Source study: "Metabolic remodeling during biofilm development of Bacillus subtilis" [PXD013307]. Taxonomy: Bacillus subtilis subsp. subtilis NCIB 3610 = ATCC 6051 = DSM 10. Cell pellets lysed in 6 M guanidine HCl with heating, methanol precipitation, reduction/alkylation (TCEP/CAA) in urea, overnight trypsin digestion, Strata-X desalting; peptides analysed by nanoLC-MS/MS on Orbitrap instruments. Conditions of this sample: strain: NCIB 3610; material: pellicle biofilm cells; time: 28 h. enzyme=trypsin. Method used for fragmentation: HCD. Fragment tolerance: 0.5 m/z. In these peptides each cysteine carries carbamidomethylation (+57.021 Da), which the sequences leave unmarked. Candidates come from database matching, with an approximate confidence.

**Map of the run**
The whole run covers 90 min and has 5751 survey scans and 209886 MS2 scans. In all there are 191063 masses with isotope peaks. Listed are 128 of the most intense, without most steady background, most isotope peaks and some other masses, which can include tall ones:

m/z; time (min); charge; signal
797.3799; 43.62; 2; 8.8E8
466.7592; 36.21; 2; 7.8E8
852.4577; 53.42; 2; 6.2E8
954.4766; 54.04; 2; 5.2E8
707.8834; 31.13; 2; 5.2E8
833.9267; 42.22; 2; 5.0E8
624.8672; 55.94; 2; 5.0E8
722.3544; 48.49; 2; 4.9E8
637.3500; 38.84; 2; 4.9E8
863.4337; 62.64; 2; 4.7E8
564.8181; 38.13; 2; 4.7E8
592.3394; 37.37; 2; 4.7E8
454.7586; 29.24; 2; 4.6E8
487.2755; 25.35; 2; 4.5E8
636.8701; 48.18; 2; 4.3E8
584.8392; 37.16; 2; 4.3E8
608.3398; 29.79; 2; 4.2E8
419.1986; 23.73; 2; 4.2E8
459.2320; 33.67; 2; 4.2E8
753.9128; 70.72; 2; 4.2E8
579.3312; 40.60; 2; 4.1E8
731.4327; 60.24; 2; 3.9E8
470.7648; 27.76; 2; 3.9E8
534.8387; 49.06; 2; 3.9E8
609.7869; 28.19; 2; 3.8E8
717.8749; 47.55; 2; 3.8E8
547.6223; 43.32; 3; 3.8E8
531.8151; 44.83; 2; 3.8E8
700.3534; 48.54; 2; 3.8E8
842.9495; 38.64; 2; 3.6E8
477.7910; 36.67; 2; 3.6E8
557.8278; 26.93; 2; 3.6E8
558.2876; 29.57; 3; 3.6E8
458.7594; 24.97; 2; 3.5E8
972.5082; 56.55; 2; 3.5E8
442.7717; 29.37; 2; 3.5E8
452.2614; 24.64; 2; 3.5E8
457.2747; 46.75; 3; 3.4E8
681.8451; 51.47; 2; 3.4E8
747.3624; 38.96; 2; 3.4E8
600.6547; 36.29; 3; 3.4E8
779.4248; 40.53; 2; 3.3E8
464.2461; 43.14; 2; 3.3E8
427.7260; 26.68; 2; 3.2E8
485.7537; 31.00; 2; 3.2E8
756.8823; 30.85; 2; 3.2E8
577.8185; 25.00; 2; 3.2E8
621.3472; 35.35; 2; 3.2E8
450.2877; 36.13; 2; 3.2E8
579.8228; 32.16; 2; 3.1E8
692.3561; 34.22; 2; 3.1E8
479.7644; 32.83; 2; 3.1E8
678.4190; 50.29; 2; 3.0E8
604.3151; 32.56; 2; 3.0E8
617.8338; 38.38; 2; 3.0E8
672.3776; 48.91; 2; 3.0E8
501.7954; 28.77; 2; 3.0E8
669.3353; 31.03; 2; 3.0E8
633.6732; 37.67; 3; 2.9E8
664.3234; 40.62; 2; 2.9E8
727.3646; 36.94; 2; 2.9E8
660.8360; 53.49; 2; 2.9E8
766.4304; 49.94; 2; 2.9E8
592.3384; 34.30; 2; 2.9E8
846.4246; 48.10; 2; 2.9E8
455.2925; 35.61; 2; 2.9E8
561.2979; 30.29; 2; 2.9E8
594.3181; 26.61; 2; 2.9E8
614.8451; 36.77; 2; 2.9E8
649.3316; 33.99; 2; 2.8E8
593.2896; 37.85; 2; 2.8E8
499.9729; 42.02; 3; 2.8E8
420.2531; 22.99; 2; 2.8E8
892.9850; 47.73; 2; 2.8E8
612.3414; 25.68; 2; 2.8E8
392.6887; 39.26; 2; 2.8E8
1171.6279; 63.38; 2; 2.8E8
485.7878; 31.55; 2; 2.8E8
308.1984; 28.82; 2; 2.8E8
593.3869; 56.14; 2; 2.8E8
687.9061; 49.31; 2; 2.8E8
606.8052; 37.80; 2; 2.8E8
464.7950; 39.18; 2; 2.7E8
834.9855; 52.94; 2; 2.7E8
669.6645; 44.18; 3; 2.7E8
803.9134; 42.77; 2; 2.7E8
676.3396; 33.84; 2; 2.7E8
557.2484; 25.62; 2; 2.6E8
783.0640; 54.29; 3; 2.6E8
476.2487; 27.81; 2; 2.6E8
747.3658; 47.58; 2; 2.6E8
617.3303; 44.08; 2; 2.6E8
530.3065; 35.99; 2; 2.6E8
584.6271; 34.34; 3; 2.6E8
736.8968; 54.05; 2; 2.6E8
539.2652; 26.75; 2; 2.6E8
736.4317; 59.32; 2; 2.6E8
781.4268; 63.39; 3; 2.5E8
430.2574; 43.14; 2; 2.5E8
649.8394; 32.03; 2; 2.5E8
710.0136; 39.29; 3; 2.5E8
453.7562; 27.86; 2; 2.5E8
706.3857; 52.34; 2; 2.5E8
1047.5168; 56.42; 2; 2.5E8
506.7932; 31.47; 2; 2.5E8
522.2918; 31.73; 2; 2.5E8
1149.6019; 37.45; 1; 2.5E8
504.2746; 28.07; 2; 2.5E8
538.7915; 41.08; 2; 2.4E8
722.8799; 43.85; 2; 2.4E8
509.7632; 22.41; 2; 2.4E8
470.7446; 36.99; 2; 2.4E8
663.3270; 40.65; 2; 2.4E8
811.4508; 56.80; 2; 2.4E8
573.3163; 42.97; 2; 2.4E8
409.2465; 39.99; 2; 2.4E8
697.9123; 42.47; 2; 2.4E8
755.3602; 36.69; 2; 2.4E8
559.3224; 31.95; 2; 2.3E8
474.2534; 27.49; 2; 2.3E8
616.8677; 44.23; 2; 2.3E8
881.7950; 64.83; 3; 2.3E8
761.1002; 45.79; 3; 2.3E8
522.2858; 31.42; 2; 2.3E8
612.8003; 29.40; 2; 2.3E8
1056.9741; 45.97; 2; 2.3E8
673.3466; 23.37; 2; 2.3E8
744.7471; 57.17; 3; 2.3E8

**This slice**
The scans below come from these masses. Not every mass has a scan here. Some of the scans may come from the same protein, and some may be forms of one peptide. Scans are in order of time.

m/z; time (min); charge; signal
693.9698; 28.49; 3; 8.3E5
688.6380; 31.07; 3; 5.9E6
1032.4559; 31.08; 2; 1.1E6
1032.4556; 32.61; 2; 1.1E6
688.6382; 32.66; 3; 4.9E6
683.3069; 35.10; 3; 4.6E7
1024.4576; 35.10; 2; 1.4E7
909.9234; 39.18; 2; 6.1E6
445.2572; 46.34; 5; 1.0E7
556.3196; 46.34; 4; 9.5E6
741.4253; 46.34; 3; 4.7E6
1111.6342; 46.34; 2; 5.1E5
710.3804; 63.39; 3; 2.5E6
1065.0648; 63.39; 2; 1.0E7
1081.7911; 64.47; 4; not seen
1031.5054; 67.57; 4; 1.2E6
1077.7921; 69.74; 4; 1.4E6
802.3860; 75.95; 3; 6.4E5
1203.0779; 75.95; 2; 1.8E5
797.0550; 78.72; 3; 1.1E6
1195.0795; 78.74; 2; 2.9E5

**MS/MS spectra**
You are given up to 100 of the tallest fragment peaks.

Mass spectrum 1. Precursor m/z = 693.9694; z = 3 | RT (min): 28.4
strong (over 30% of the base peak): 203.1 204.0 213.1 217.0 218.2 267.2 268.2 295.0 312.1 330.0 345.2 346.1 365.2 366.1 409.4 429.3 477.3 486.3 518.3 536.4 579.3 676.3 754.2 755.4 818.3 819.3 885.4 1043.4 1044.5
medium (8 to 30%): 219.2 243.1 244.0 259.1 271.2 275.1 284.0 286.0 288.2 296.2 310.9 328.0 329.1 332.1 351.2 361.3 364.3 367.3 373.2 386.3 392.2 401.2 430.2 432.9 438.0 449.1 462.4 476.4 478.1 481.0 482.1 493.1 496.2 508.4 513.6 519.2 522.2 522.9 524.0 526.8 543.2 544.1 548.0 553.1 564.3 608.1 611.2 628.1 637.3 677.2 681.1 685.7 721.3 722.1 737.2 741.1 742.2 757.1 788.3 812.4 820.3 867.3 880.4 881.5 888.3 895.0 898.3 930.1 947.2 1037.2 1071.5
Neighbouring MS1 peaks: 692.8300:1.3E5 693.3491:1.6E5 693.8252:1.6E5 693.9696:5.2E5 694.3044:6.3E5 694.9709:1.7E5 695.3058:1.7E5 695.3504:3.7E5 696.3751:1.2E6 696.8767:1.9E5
Labelled peaks: y_2 = 204.0; y_3 = 275.1; b_2 = 295.0; y_4 = 346.1; y_7²⁺ = 361.3; y_5 = 493.1; b_8²⁺ = 518.3; y_7 = 721.3; y_8 = 818.3
Rank 1: M(ox)FACEHENVQPDLM(ox)AAGK [highly likely, 95%]

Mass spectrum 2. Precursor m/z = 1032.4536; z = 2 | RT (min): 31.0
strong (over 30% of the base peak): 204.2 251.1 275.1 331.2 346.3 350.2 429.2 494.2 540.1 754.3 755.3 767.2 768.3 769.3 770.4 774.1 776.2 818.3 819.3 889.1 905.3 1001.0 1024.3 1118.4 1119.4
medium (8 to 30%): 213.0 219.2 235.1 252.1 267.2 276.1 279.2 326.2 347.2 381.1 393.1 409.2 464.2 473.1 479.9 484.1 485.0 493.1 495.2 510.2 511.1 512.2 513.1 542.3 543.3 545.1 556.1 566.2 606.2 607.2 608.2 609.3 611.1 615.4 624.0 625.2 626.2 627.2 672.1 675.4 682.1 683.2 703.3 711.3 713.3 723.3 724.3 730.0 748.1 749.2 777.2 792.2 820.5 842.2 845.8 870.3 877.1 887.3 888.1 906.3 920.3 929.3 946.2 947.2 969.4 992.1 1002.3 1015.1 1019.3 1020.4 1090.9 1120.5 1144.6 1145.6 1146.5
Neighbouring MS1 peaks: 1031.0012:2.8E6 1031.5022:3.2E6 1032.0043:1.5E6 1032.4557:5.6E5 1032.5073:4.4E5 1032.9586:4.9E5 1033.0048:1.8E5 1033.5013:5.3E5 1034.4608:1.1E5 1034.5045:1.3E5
Relative to scan 1, this peptide measures about 15.99 Da lighter. The peaks in common include that scan's y_2, y_3, y_4, y_5 and y_8. Moved by the same mass: that scan's b_2 to 279.2.
Labelled peaks: y_2 = 204.2; a_2 = 251.1; y_3 = 275.1; b_2 = 279.2; y_4 = 346.3; b_3 = 350.2; y_5 = 493.1; b_4 = 510.2; y_6 = 606.2; a_5 = 611.1; b_6 = 776.2; b_6 iso1 = 777.2; y_8 = 818.3; b_7-H2O = 887.3; b_7 = 905.3; b_7 iso1 = 906.3; y_9 = 946.2; b_8-NH3 = 1002.3; b_8 = 1019.3; b_9 = 1118.4
Rank 1: MFACEHENVQPDLM(ox)AAGK [almost certain, 99%]

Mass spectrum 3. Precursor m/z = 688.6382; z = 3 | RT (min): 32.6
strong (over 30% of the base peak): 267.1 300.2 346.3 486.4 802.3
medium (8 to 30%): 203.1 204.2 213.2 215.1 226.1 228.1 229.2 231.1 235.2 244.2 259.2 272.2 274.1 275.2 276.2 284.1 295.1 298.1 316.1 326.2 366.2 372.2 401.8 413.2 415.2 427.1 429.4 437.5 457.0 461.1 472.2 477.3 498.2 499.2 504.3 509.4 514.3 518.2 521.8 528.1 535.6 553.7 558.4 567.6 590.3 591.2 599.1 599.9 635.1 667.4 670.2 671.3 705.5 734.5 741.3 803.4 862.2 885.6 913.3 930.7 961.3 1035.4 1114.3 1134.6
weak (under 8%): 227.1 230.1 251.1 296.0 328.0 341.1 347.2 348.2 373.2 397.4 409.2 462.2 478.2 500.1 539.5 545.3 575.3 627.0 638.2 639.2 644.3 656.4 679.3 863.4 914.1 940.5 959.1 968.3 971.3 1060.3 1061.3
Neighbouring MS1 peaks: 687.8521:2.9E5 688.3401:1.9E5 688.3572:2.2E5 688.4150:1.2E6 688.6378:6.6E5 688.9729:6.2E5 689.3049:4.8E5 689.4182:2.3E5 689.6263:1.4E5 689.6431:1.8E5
The same neutral mass as scan 2, at another charge, but 2 min later. A modification may sit on another residue here, which would move the fragments between the two sites. The peaks in common include scan 2's y_2, y_3 and y_4.
Labelled peaks: y_2 = 204.2; a_2 = 267.1; y_3 = 275.2; b_2 = 295.1; y_4 = 346.3; b_3 = 366.2; y_8²⁺ = 401.8; y_5 = 477.3; y_5 iso1 = 478.2; a_4 = 498.2; b_8²⁺ = 518.2; y_6 = 590.3; y_6 iso1 = 591.2; y_13²⁺ or y_7 = 705.5; y_8 = 802.3; y_8 iso1 = 803.4; y_16²⁺ = 885.6; y_17²⁺ = 959.1; b_8 = 1035.4
Rank 1: M(ox)FACEHENVQPDLMAAGK [almost certain, 99%]

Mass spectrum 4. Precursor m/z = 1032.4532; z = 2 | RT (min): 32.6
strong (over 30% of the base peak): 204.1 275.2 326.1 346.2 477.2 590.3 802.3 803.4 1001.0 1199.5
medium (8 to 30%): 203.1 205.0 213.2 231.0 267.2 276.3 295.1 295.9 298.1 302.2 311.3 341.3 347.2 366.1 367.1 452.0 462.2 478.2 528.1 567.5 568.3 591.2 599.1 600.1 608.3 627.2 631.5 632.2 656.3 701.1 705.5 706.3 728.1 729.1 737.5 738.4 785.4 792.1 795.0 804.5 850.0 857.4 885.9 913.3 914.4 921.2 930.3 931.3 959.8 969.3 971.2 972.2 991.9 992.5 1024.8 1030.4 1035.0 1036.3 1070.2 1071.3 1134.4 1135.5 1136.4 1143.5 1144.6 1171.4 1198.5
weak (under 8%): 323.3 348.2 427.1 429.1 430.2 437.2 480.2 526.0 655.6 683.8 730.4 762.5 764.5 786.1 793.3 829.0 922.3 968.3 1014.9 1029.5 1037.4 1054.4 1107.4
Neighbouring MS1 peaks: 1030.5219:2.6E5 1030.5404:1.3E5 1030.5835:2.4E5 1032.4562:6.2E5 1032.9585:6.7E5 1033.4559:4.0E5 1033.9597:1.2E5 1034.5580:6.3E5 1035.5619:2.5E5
Same precursor as scan 2, but 2 min later. A modification may sit on another residue here, which would move the fragments between the two sites. Recurring here: that scan's y_2, y_3 and y_4.
Labelled peaks: y_2 = 204.1; y_3 = 275.2; b_2 = 295.1; y_4 = 346.2; b_3 = 366.1; b_3 iso1 = 367.1; y_5 = 477.2; y_5 iso1 = 478.2; y_6 = 590.3; a_5 = 627.2; y_7 or y_13²⁺ = 705.5; b_6 = 792.1; b_6 iso1 = 793.3; y_8 = 802.3; y_8 iso1 = 803.4; y_15²⁺ = 850.0; y_9-NH3 = 913.3; b_7 = 921.2; b_7 iso1 = 922.3; y_9 = 930.3; y_9 iso1 = 931.3; y_10 = 1029.5; b_9 = 1134.4; b_9 iso1 = 1135.5; y_11 = 1143.5
Rank 1: M(ox)FACEHENVQPDLMAAGK [almost certain, 99%]

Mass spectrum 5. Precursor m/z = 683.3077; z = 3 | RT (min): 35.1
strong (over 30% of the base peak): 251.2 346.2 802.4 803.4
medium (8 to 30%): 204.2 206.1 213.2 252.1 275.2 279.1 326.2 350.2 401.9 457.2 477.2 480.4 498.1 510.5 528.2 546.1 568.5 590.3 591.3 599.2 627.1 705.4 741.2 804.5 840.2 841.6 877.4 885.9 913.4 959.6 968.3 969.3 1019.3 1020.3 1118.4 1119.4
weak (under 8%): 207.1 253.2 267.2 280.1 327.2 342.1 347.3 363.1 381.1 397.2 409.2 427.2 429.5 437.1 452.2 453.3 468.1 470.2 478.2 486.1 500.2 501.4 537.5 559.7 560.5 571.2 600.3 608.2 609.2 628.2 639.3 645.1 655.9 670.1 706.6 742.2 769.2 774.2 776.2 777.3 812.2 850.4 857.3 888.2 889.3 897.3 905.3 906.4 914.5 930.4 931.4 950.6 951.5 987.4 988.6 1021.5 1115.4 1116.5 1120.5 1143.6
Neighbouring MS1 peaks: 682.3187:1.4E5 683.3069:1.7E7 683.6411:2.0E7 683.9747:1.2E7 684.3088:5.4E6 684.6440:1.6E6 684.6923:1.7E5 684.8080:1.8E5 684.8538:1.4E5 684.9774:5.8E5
Against scan 4, the neutral mass is about 15.99 Da lighter. The peaks in common include that scan's y_2, y_3, y_4, y_5, y_6, y_8, y_9 and y_11. Moved by the same mass: scan 4's b_2 to 279.1, b_3 to 350.2, b_6 to 776.2, b_7 to 905.3, b_9 to 1118.4.
Labelled peaks: y_2 = 204.2; a_2 = 251.2; y_3 = 275.2; b_2 = 279.1; y_4 = 346.2; b_3 = 350.2; y_8²⁺ = 401.9; y_5 = 477.2; y_5 iso1 = 478.2; y_6 = 590.3; y_6 iso1 = 591.3; b_5 = 639.3; y_7 or y_13²⁺ = 705.4; b_6 = 776.2; y_8 = 802.4; y_8 iso1 = 803.4; b_7 = 905.3; b_7 iso1 = 906.4; y_9 = 930.4; b_17²⁺ = 951.5; b_8 = 1019.3; b_9 = 1118.4; y_11 = 1143.6
Rank 1: MFACEHENVQPDLMAAGK [almost certain, 99%]

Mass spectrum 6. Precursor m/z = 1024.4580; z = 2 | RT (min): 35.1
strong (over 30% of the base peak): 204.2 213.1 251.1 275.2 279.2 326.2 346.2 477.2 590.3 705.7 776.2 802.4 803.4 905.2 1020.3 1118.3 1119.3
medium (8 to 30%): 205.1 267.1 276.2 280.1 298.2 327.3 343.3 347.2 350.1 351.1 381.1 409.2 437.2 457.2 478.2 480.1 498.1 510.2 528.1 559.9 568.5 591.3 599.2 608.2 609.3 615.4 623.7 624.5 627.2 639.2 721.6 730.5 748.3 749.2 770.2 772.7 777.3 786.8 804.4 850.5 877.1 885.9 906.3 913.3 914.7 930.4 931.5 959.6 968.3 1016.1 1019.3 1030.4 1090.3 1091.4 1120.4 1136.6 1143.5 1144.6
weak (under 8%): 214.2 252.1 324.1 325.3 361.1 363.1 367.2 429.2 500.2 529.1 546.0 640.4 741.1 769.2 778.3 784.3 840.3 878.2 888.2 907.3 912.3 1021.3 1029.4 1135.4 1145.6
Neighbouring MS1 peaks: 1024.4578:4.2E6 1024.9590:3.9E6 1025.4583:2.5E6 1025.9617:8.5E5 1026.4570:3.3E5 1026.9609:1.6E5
Same neutral mass as scan 5, in a different charge state and at about the same time. Shared peaks include scan 5's y_2, y_3, y_4, y_5, y_6, y_8, y_9 and y_11.
Labelled peaks: y_2 = 204.2; a_2 = 251.1; y_3 = 275.2; b_2 = 279.2; y_4 = 346.2; b_3 = 350.1; y_5 = 477.2; y_5 iso1 = 478.2; b_4 = 510.2; y_6 = 590.3; b_5 = 639.2; y_13²⁺ = 705.7; b_6 = 776.2; b_6 iso1 = 777.3; y_8-H2O = 784.3; y_8 = 802.4; y_8 iso1 = 803.4; b_7-NH3 = 888.2; b_7 = 905.2; y_9 = 930.4; y_9 iso1 = 931.5; b_8 = 1019.3; y_10 = 1029.4; b_9 = 1118.3; y_11 = 1143.5
Rank 1: MFACEHENVQPDLMAAGK [almost certain, 99%]

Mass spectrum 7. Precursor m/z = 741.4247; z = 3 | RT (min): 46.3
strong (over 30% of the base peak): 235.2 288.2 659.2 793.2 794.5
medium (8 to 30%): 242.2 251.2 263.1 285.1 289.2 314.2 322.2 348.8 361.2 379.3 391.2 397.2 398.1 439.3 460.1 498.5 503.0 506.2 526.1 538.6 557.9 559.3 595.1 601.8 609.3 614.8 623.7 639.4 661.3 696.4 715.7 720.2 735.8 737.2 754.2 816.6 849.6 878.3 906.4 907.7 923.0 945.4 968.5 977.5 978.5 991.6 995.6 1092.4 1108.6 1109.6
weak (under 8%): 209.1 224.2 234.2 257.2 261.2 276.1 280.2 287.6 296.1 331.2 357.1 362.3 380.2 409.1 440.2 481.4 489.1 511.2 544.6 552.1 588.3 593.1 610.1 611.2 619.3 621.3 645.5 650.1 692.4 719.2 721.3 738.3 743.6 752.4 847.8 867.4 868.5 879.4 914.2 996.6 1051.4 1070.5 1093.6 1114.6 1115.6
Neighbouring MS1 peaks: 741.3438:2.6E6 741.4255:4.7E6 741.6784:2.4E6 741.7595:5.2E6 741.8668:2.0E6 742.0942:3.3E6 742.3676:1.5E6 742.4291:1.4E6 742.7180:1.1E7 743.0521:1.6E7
Labelled peaks: b_2 = 242.2; y_2 = 288.2; y_6²⁺ = 348.8; b_3-H2O = 361.2; b_3 = 379.3; y_7²⁺ = 397.2; y_4 = 460.1; b_8²⁺ = 498.5; b_4 = 526.1; y_10²⁺ = 557.9; y_5 = 559.3; b_5-H2O = 621.3; b_10²⁺ = 623.7; b_5 = 639.4; b_11²⁺ = 659.2; y_17³⁺ = 661.3; y_6 = 696.4; b_12²⁺ = 715.7; b_6 = 752.4; y_7 = 793.2; y_8 = 906.4; y_16²⁺ = 923.0; b_17²⁺ = 968.5; y_9 or b_8-H2O = 977.5; b_8 = 995.6; b_8 iso1 = 996.6; b_9 = 1108.6; y_10 = 1114.6
Rank 1: KLHFLLQDLHALPHVGDIR [almost certain, 99%]

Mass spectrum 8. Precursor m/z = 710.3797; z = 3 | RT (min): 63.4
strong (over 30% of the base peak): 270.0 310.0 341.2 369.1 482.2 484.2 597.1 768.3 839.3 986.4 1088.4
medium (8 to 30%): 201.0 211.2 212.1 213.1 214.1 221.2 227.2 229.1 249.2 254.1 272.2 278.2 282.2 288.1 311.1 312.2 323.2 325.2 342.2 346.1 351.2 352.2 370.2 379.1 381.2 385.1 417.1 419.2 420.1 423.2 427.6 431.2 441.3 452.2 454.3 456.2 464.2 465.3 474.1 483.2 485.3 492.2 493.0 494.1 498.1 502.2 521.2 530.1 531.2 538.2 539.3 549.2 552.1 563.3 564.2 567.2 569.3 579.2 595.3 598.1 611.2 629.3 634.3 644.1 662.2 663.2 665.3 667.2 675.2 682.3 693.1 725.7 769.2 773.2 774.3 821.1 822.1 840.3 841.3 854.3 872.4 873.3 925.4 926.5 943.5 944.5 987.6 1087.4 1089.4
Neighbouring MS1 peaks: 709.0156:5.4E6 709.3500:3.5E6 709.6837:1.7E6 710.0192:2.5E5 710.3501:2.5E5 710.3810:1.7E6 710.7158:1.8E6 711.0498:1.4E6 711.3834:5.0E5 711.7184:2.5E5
Labelled peaks: b_3-H2O = 254.1; y_4²⁺ = 270.0; y_2 = 310.0; y_3 = 423.2; y_4 = 538.2; b_6 = 549.2; y_11²⁺ = 629.3; b_7 = 662.2; b_7 iso1 = 663.2; y_5 = 667.2; y_6 = 768.3; y_6 iso1 = 769.2; y_7 = 839.3; y_7 iso1 = 840.3; b_9 or y_15²⁺ = 872.4; y_8 = 986.4; y_8 iso1 = 987.6; y_9 = 1087.4
Rank 1: GITGGYLPIAVTFATEDIYK [almost certain, 99%]

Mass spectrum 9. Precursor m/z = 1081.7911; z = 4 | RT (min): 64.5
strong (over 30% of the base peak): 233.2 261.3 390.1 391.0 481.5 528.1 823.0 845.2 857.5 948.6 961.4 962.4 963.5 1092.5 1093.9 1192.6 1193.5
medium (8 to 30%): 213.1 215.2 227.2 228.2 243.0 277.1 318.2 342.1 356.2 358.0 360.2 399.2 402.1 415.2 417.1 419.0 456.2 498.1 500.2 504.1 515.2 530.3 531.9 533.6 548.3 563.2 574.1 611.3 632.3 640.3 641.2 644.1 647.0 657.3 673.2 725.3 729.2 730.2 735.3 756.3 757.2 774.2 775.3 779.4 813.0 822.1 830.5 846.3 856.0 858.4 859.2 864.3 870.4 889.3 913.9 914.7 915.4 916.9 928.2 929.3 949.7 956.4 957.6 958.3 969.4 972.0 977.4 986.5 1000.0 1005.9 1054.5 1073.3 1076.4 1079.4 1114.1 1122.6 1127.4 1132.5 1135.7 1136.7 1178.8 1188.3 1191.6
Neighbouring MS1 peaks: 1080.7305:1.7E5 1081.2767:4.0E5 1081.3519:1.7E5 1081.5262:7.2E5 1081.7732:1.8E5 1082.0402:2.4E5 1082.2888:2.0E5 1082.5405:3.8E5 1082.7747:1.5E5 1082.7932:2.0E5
Labelled peaks: a_2 = 215.2; b_2 = 243.0; y_4 = 402.1; y_9²⁺ = 481.5; y_5 = 515.2; y_7 = 735.3; b_7-H2O = 779.4; b_14²⁺ = 822.1; b_15²⁺ = 857.5; y_8 = 864.3; b_17²⁺ = 957.6; y_9 = 961.4; y_10 = 1092.5; y_11 = 1191.6
Rank 1: ELAQLLEEHHEEIAALSIESM(ox)VQGASGMIVMPEGYLAGVR [about even, 45%] / ELAQLLEEHHEEIAALSIESMVQGASGM(ox)IVMPEGYLAGVR [about even, 45%]
Positional isomers that this scan does not fully resolve.

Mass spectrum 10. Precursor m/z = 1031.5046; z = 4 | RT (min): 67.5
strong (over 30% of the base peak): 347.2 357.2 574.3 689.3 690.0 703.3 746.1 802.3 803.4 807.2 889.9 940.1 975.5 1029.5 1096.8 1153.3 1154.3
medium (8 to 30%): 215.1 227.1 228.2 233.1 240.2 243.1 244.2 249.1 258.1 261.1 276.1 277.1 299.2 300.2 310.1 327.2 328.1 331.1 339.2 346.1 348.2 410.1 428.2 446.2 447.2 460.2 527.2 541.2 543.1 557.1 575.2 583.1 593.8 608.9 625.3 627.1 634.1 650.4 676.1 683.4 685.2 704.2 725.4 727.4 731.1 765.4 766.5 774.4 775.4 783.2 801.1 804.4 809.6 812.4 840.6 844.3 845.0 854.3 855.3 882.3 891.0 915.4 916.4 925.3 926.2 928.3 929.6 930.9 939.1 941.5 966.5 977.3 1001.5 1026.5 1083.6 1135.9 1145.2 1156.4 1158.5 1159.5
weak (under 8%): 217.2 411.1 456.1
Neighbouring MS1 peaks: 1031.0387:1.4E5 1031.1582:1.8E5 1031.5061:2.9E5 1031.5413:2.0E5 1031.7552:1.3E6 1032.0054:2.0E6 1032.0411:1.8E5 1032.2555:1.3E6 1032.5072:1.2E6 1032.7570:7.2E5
Labelled peaks: b_2 = 249.1; y_2 = 276.1; y_3 = 347.2; y_4-H2O = 428.2; y_4 = 446.2; y_4 iso1 = 447.2; y_5 = 574.3; y_5 iso1 = 575.2; b_11²⁺ = 625.3; b_12²⁺ = 689.3; y_6 = 703.3; y_6 iso1 = 704.2; b_6 = 727.4; b_14²⁺ = 774.4; y_7 = 802.3; y_7 iso1 = 803.4; b_15²⁺ = 854.3; b_16²⁺ = 889.9; y_8 = 915.4; b_8 = 977.3; y_9 = 1029.5; b_21²⁺ = 1153.3; y_10 = 1158.5; y_10 iso1 = 1159.5
Rank 1: TFFHGHSYTGNQLGCAVALENLALFESENIVEQVAEK [almost certain, 99%]

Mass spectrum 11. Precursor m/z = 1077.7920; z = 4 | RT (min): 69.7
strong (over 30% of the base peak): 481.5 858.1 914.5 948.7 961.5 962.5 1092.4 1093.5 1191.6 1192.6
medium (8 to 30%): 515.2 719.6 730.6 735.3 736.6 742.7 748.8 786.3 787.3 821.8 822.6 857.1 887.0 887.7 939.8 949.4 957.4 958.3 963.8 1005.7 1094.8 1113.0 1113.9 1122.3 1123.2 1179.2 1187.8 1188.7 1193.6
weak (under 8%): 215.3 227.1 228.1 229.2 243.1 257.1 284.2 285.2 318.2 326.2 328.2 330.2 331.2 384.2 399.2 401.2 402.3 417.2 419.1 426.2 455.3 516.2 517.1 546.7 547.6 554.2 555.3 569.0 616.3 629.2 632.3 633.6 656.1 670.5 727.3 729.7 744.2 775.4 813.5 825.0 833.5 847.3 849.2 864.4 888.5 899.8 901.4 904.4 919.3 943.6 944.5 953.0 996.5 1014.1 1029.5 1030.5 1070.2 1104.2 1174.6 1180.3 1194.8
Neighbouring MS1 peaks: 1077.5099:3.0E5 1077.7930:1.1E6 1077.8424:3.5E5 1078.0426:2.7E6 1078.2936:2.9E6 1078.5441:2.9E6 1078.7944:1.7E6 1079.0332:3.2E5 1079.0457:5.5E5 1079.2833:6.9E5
Labelled peaks: b_2 = 243.1; y_3 = 331.2; y_4 = 402.3; y_9²⁺ = 481.5; y_5 = 515.2; y_5 iso1 = 516.2; b_5 = 555.3; y_7 = 735.3; b_13²⁺ or b_21-H2O³⁺ = 786.3; b_14²⁺ = 821.8; y_8 = 864.4; b_24³⁺ = 887.0; b_26³⁺ = 939.8; b_17²⁺ = 957.4; y_9 = 961.5; y_9 iso1 = 962.5; y_10 = 1092.4; b_20-H2O²⁺ = 1113.0; b_20²⁺ = 1122.3; b_21²⁺ = 1187.8; y_11 = 1191.6; y_11 iso1 = 1192.6
Rank 1: ELAQLLEEHHEEIAALSIESMVQGASGMIVMPEGYLAGVR [almost certain, 98%]

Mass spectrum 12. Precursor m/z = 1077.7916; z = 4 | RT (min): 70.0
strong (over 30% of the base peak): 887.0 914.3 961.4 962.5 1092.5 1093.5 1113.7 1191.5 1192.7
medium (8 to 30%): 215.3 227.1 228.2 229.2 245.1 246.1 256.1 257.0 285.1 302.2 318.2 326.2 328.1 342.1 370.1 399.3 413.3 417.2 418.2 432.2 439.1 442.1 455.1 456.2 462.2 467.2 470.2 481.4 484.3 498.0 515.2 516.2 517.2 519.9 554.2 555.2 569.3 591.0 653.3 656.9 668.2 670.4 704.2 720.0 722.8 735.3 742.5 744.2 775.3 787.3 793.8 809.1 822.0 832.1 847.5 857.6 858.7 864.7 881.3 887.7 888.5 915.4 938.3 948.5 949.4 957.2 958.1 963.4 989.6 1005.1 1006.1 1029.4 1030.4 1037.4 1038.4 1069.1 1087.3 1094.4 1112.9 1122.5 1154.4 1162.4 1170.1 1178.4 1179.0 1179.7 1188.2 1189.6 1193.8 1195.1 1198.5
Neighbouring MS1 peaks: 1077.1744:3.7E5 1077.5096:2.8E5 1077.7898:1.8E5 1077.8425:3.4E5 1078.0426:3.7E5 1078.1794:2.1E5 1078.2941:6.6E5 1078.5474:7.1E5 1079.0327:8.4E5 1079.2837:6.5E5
The same precursor as scan 11 and at about the same time. The peaks in common include scan 11's b_5, b_14²⁺, b_24³⁺, y_5, y_7, y_9, y_10 and y_11.
Labelled peaks: b_4 = 442.1; y_5 = 515.2; b_5 = 555.2; b_6 = 668.2; y_7 = 735.3; b_14²⁺ = 822.0; b_24³⁺ = 887.0; b_16²⁺ = 914.3; y_9 = 961.4; y_9 iso1 = 962.5; y_10 = 1092.5; y_11 = 1191.5
Rank 1: ELAQLLEEHHEEIAALSIESMVQGASGMIVMPEGYLAGVR [highly likely, 90%]

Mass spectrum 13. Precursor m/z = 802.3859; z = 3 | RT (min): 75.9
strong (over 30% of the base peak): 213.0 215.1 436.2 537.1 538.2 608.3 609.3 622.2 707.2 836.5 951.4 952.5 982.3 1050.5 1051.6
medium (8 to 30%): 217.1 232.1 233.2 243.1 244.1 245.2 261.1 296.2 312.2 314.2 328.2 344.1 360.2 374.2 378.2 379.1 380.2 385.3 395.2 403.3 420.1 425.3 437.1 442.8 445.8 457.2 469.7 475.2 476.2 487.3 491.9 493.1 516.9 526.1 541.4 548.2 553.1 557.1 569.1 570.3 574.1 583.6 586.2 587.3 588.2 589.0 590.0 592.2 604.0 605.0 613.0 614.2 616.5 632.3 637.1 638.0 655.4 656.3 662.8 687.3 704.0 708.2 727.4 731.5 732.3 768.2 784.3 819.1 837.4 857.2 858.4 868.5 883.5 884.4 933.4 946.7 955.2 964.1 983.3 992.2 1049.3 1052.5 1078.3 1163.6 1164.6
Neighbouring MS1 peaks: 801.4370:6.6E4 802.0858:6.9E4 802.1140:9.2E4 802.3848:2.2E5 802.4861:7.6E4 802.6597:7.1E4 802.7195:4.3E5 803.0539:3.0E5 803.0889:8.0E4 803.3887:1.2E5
Labelled peaks: a_2 = 215.1; y_2 = 232.1; b_2 = 243.1; y_4 = 436.2; y_4 iso1 = 437.1; y_5 = 537.1; y_6 = 608.3; y_6 iso1 = 609.3; b_10²⁺ = 622.2; y_7 = 707.2; b_6 = 768.2; y_8 = 836.5; y_8 iso1 = 837.4; y_9-H2O = 933.4; y_9 = 951.4; y_9 iso1 = 952.5; b_8 = 982.3; b_8 iso1 = 983.3; y_10 = 1050.5; y_10 iso1 = 1051.6; y_11 = 1163.6; y_11 iso1 = 1164.6
Rank 1: ELCTTYDVLM(ox)IVDEVATGFGR [almost certain, 99%]

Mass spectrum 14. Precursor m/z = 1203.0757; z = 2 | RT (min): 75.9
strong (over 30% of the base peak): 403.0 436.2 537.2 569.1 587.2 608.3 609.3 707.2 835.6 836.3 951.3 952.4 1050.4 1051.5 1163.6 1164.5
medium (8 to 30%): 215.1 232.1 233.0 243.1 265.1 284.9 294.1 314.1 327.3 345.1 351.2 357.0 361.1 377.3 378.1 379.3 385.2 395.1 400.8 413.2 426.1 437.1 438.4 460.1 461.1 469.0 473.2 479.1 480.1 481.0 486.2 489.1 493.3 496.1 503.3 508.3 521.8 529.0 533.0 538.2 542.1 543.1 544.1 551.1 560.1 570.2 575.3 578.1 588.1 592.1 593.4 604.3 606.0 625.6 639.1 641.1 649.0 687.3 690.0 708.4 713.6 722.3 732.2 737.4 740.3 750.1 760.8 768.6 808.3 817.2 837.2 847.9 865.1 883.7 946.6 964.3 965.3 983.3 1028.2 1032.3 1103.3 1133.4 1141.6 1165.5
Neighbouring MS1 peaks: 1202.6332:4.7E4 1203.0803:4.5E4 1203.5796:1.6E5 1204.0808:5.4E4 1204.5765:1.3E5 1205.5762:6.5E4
The same neutral mass as scan 13, at another charge and at about the same time. The peaks in common include scan 13's y_4, y_5, y_6, y_7, y_8, y_9, y_10 and y_11.
Labelled peaks: a_2 or y_2-NH3 = 215.1; y_2 = 232.1; b_2 = 243.1; y_3-H2O = 361.1; b_3-H2O = 385.2; b_3 = 403.0; y_4 = 436.2; y_4 iso1 = 437.1; b_4-H2O = 486.2; y_5 = 537.2; b_5-H2O = 587.2; y_6 = 608.3; y_6 iso1 = 609.3; y_7 = 707.2; y_7 iso1 = 708.4; a_6 = 740.3; y_8 = 836.3; y_8 iso1 = 837.2; y_9 = 951.3; y_9 iso1 = 952.4; b_8-H2O = 964.3; y_10 = 1050.4; y_11 = 1163.6
Rank 1: ELCTTYDVLM(ox)IVDEVATGFGR [almost certain, 99%]

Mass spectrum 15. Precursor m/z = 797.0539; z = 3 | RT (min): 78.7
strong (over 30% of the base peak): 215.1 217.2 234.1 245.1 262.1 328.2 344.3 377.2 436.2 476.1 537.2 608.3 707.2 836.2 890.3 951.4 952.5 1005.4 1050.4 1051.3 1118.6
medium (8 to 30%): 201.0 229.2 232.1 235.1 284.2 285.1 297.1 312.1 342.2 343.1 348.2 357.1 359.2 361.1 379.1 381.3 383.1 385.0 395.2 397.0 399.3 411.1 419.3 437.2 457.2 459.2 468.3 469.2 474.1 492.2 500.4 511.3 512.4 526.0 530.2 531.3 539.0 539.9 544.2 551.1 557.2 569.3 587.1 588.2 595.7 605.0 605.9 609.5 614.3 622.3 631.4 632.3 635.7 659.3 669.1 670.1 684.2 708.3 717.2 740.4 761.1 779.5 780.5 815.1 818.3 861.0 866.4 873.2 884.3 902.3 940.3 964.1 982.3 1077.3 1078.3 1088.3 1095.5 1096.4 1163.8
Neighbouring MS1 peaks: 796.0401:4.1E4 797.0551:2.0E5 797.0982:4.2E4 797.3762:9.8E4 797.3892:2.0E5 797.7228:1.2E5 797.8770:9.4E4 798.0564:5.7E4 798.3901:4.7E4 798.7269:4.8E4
Against scan 13, the neutral mass is about 16.00 Da lighter. Shared peaks include that scan's y_2, y_4, y_5, y_6, y_7, y_8, y_9 and y_10.
Labelled peaks: a_2 = 215.1; y_2 = 232.1; y_3-H2O = 361.1; y_3 = 379.1; y_4 = 436.2; y_4 iso1 = 437.2; y_10²⁺ = 526.0; y_5 = 537.2; y_6 = 608.3; y_7 = 707.2; y_7 iso1 = 708.3; y_8 = 836.2; y_9 = 951.4; y_9 iso1 = 952.5; b_8 = 982.3; y_10 = 1050.4; b_9 = 1095.5
Rank 1: ELCTTYDVLMIVDEVATGFGR [almost certain, 99%]

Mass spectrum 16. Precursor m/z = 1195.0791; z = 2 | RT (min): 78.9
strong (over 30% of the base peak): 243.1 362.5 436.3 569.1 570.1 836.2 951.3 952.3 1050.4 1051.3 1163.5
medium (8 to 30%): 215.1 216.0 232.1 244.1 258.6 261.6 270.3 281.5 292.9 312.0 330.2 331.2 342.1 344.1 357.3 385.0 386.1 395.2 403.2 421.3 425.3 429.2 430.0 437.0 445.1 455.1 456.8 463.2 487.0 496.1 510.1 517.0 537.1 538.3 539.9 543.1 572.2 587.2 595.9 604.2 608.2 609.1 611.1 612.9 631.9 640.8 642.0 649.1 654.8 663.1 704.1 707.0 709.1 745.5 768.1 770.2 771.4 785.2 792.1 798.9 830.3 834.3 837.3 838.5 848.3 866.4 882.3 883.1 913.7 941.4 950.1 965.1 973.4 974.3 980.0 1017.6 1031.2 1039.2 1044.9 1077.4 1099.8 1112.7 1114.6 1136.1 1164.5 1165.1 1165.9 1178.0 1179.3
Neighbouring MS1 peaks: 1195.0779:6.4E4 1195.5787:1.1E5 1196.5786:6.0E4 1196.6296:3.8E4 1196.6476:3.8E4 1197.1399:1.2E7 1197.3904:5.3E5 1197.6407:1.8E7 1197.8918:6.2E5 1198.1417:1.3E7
The same neutral mass as scan 15, in a different charge state and at about the same time. The peaks in common include that scan's y_2, y_4, y_5, y_6, y_8, y_9 and y_10.
Labelled peaks: a_2 or y_2-NH3 = 215.1; y_2 = 232.1; b_2 = 243.1; b_3-H2O = 385.0; b_3 = 403.2; y_4 = 436.3; y_5 = 537.1; b_5-H2O = 587.2; y_6 = 608.2; b_6 = 768.1; y_8 = 836.2; y_8 iso1 = 837.3; b_7 = 883.1; y_9 = 951.3; y_9 iso1 = 952.3; y_10 = 1050.4; b_9-H2O = 1077.4; y_11 = 1163.5; y_11 iso1 = 1164.5
Rank 1: ELCTTYDVLMIVDEVATGFGR [almost certain, 99%]

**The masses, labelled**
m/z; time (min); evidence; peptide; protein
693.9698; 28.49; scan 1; M(ox)FACEHENVQPDLM(ox)AAGK; bioK
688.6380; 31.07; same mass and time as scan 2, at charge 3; MFACEHENVQPDLM(ox)AAGK; bioK
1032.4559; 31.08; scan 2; MFACEHENVQPDLM(ox)AAGK; bioK
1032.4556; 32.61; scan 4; M(ox)FACEHENVQPDLMAAGK; bioK
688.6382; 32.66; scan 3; M(ox)FACEHENVQPDLMAAGK; bioK
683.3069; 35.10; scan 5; MFACEHENVQPDLMAAGK; bioK
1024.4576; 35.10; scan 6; MFACEHENVQPDLMAAGK; bioK
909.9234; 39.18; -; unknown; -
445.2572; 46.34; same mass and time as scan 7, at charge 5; KLHFLLQDLHALPHVGDIR; bioK
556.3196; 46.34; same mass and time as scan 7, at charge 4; KLHFLLQDLHALPHVGDIR; bioK
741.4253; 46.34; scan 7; KLHFLLQDLHALPHVGDIR; bioK
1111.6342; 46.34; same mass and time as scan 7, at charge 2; KLHFLLQDLHALPHVGDIR; bioK
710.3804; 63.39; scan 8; GITGGYLPIAVTFATEDIYK; bioK
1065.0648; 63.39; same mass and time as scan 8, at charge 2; GITGGYLPIAVTFATEDIYK; bioK
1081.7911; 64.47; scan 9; ELAQLLEEHHEEIAALSIESM(ox)VQGASGMIVMPEGYLAGVR (site uncertain); bioK
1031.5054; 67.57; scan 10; TFFHGHSYTGNQLGCAVALENLALFESENIVEQVAEK; bioK
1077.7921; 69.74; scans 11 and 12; ELAQLLEEHHEEIAALSIESMVQGASGMIVMPEGYLAGVR; bioK
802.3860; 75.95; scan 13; ELCTTYDVLM(ox)IVDEVATGFGR; bioK
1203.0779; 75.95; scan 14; ELCTTYDVLM(ox)IVDEVATGFGR; bioK
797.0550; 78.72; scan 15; ELCTTYDVLMIVDEVATGFGR; bioK
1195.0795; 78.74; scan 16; ELCTTYDVLMIVDEVATGFGR; bioK

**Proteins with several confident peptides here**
- Scans 1, 2, 3, 4, 5, 6, 7, 8, 9, 10, 11, 12, 13, 14, 15 and 16: 6 peptides of L-Lysine--8-amino-7-oxononanoate transaminase (bioK, P53555). These scans cover residues 199-259, 263-300, 311-347 and 350-368 of its 448 residues.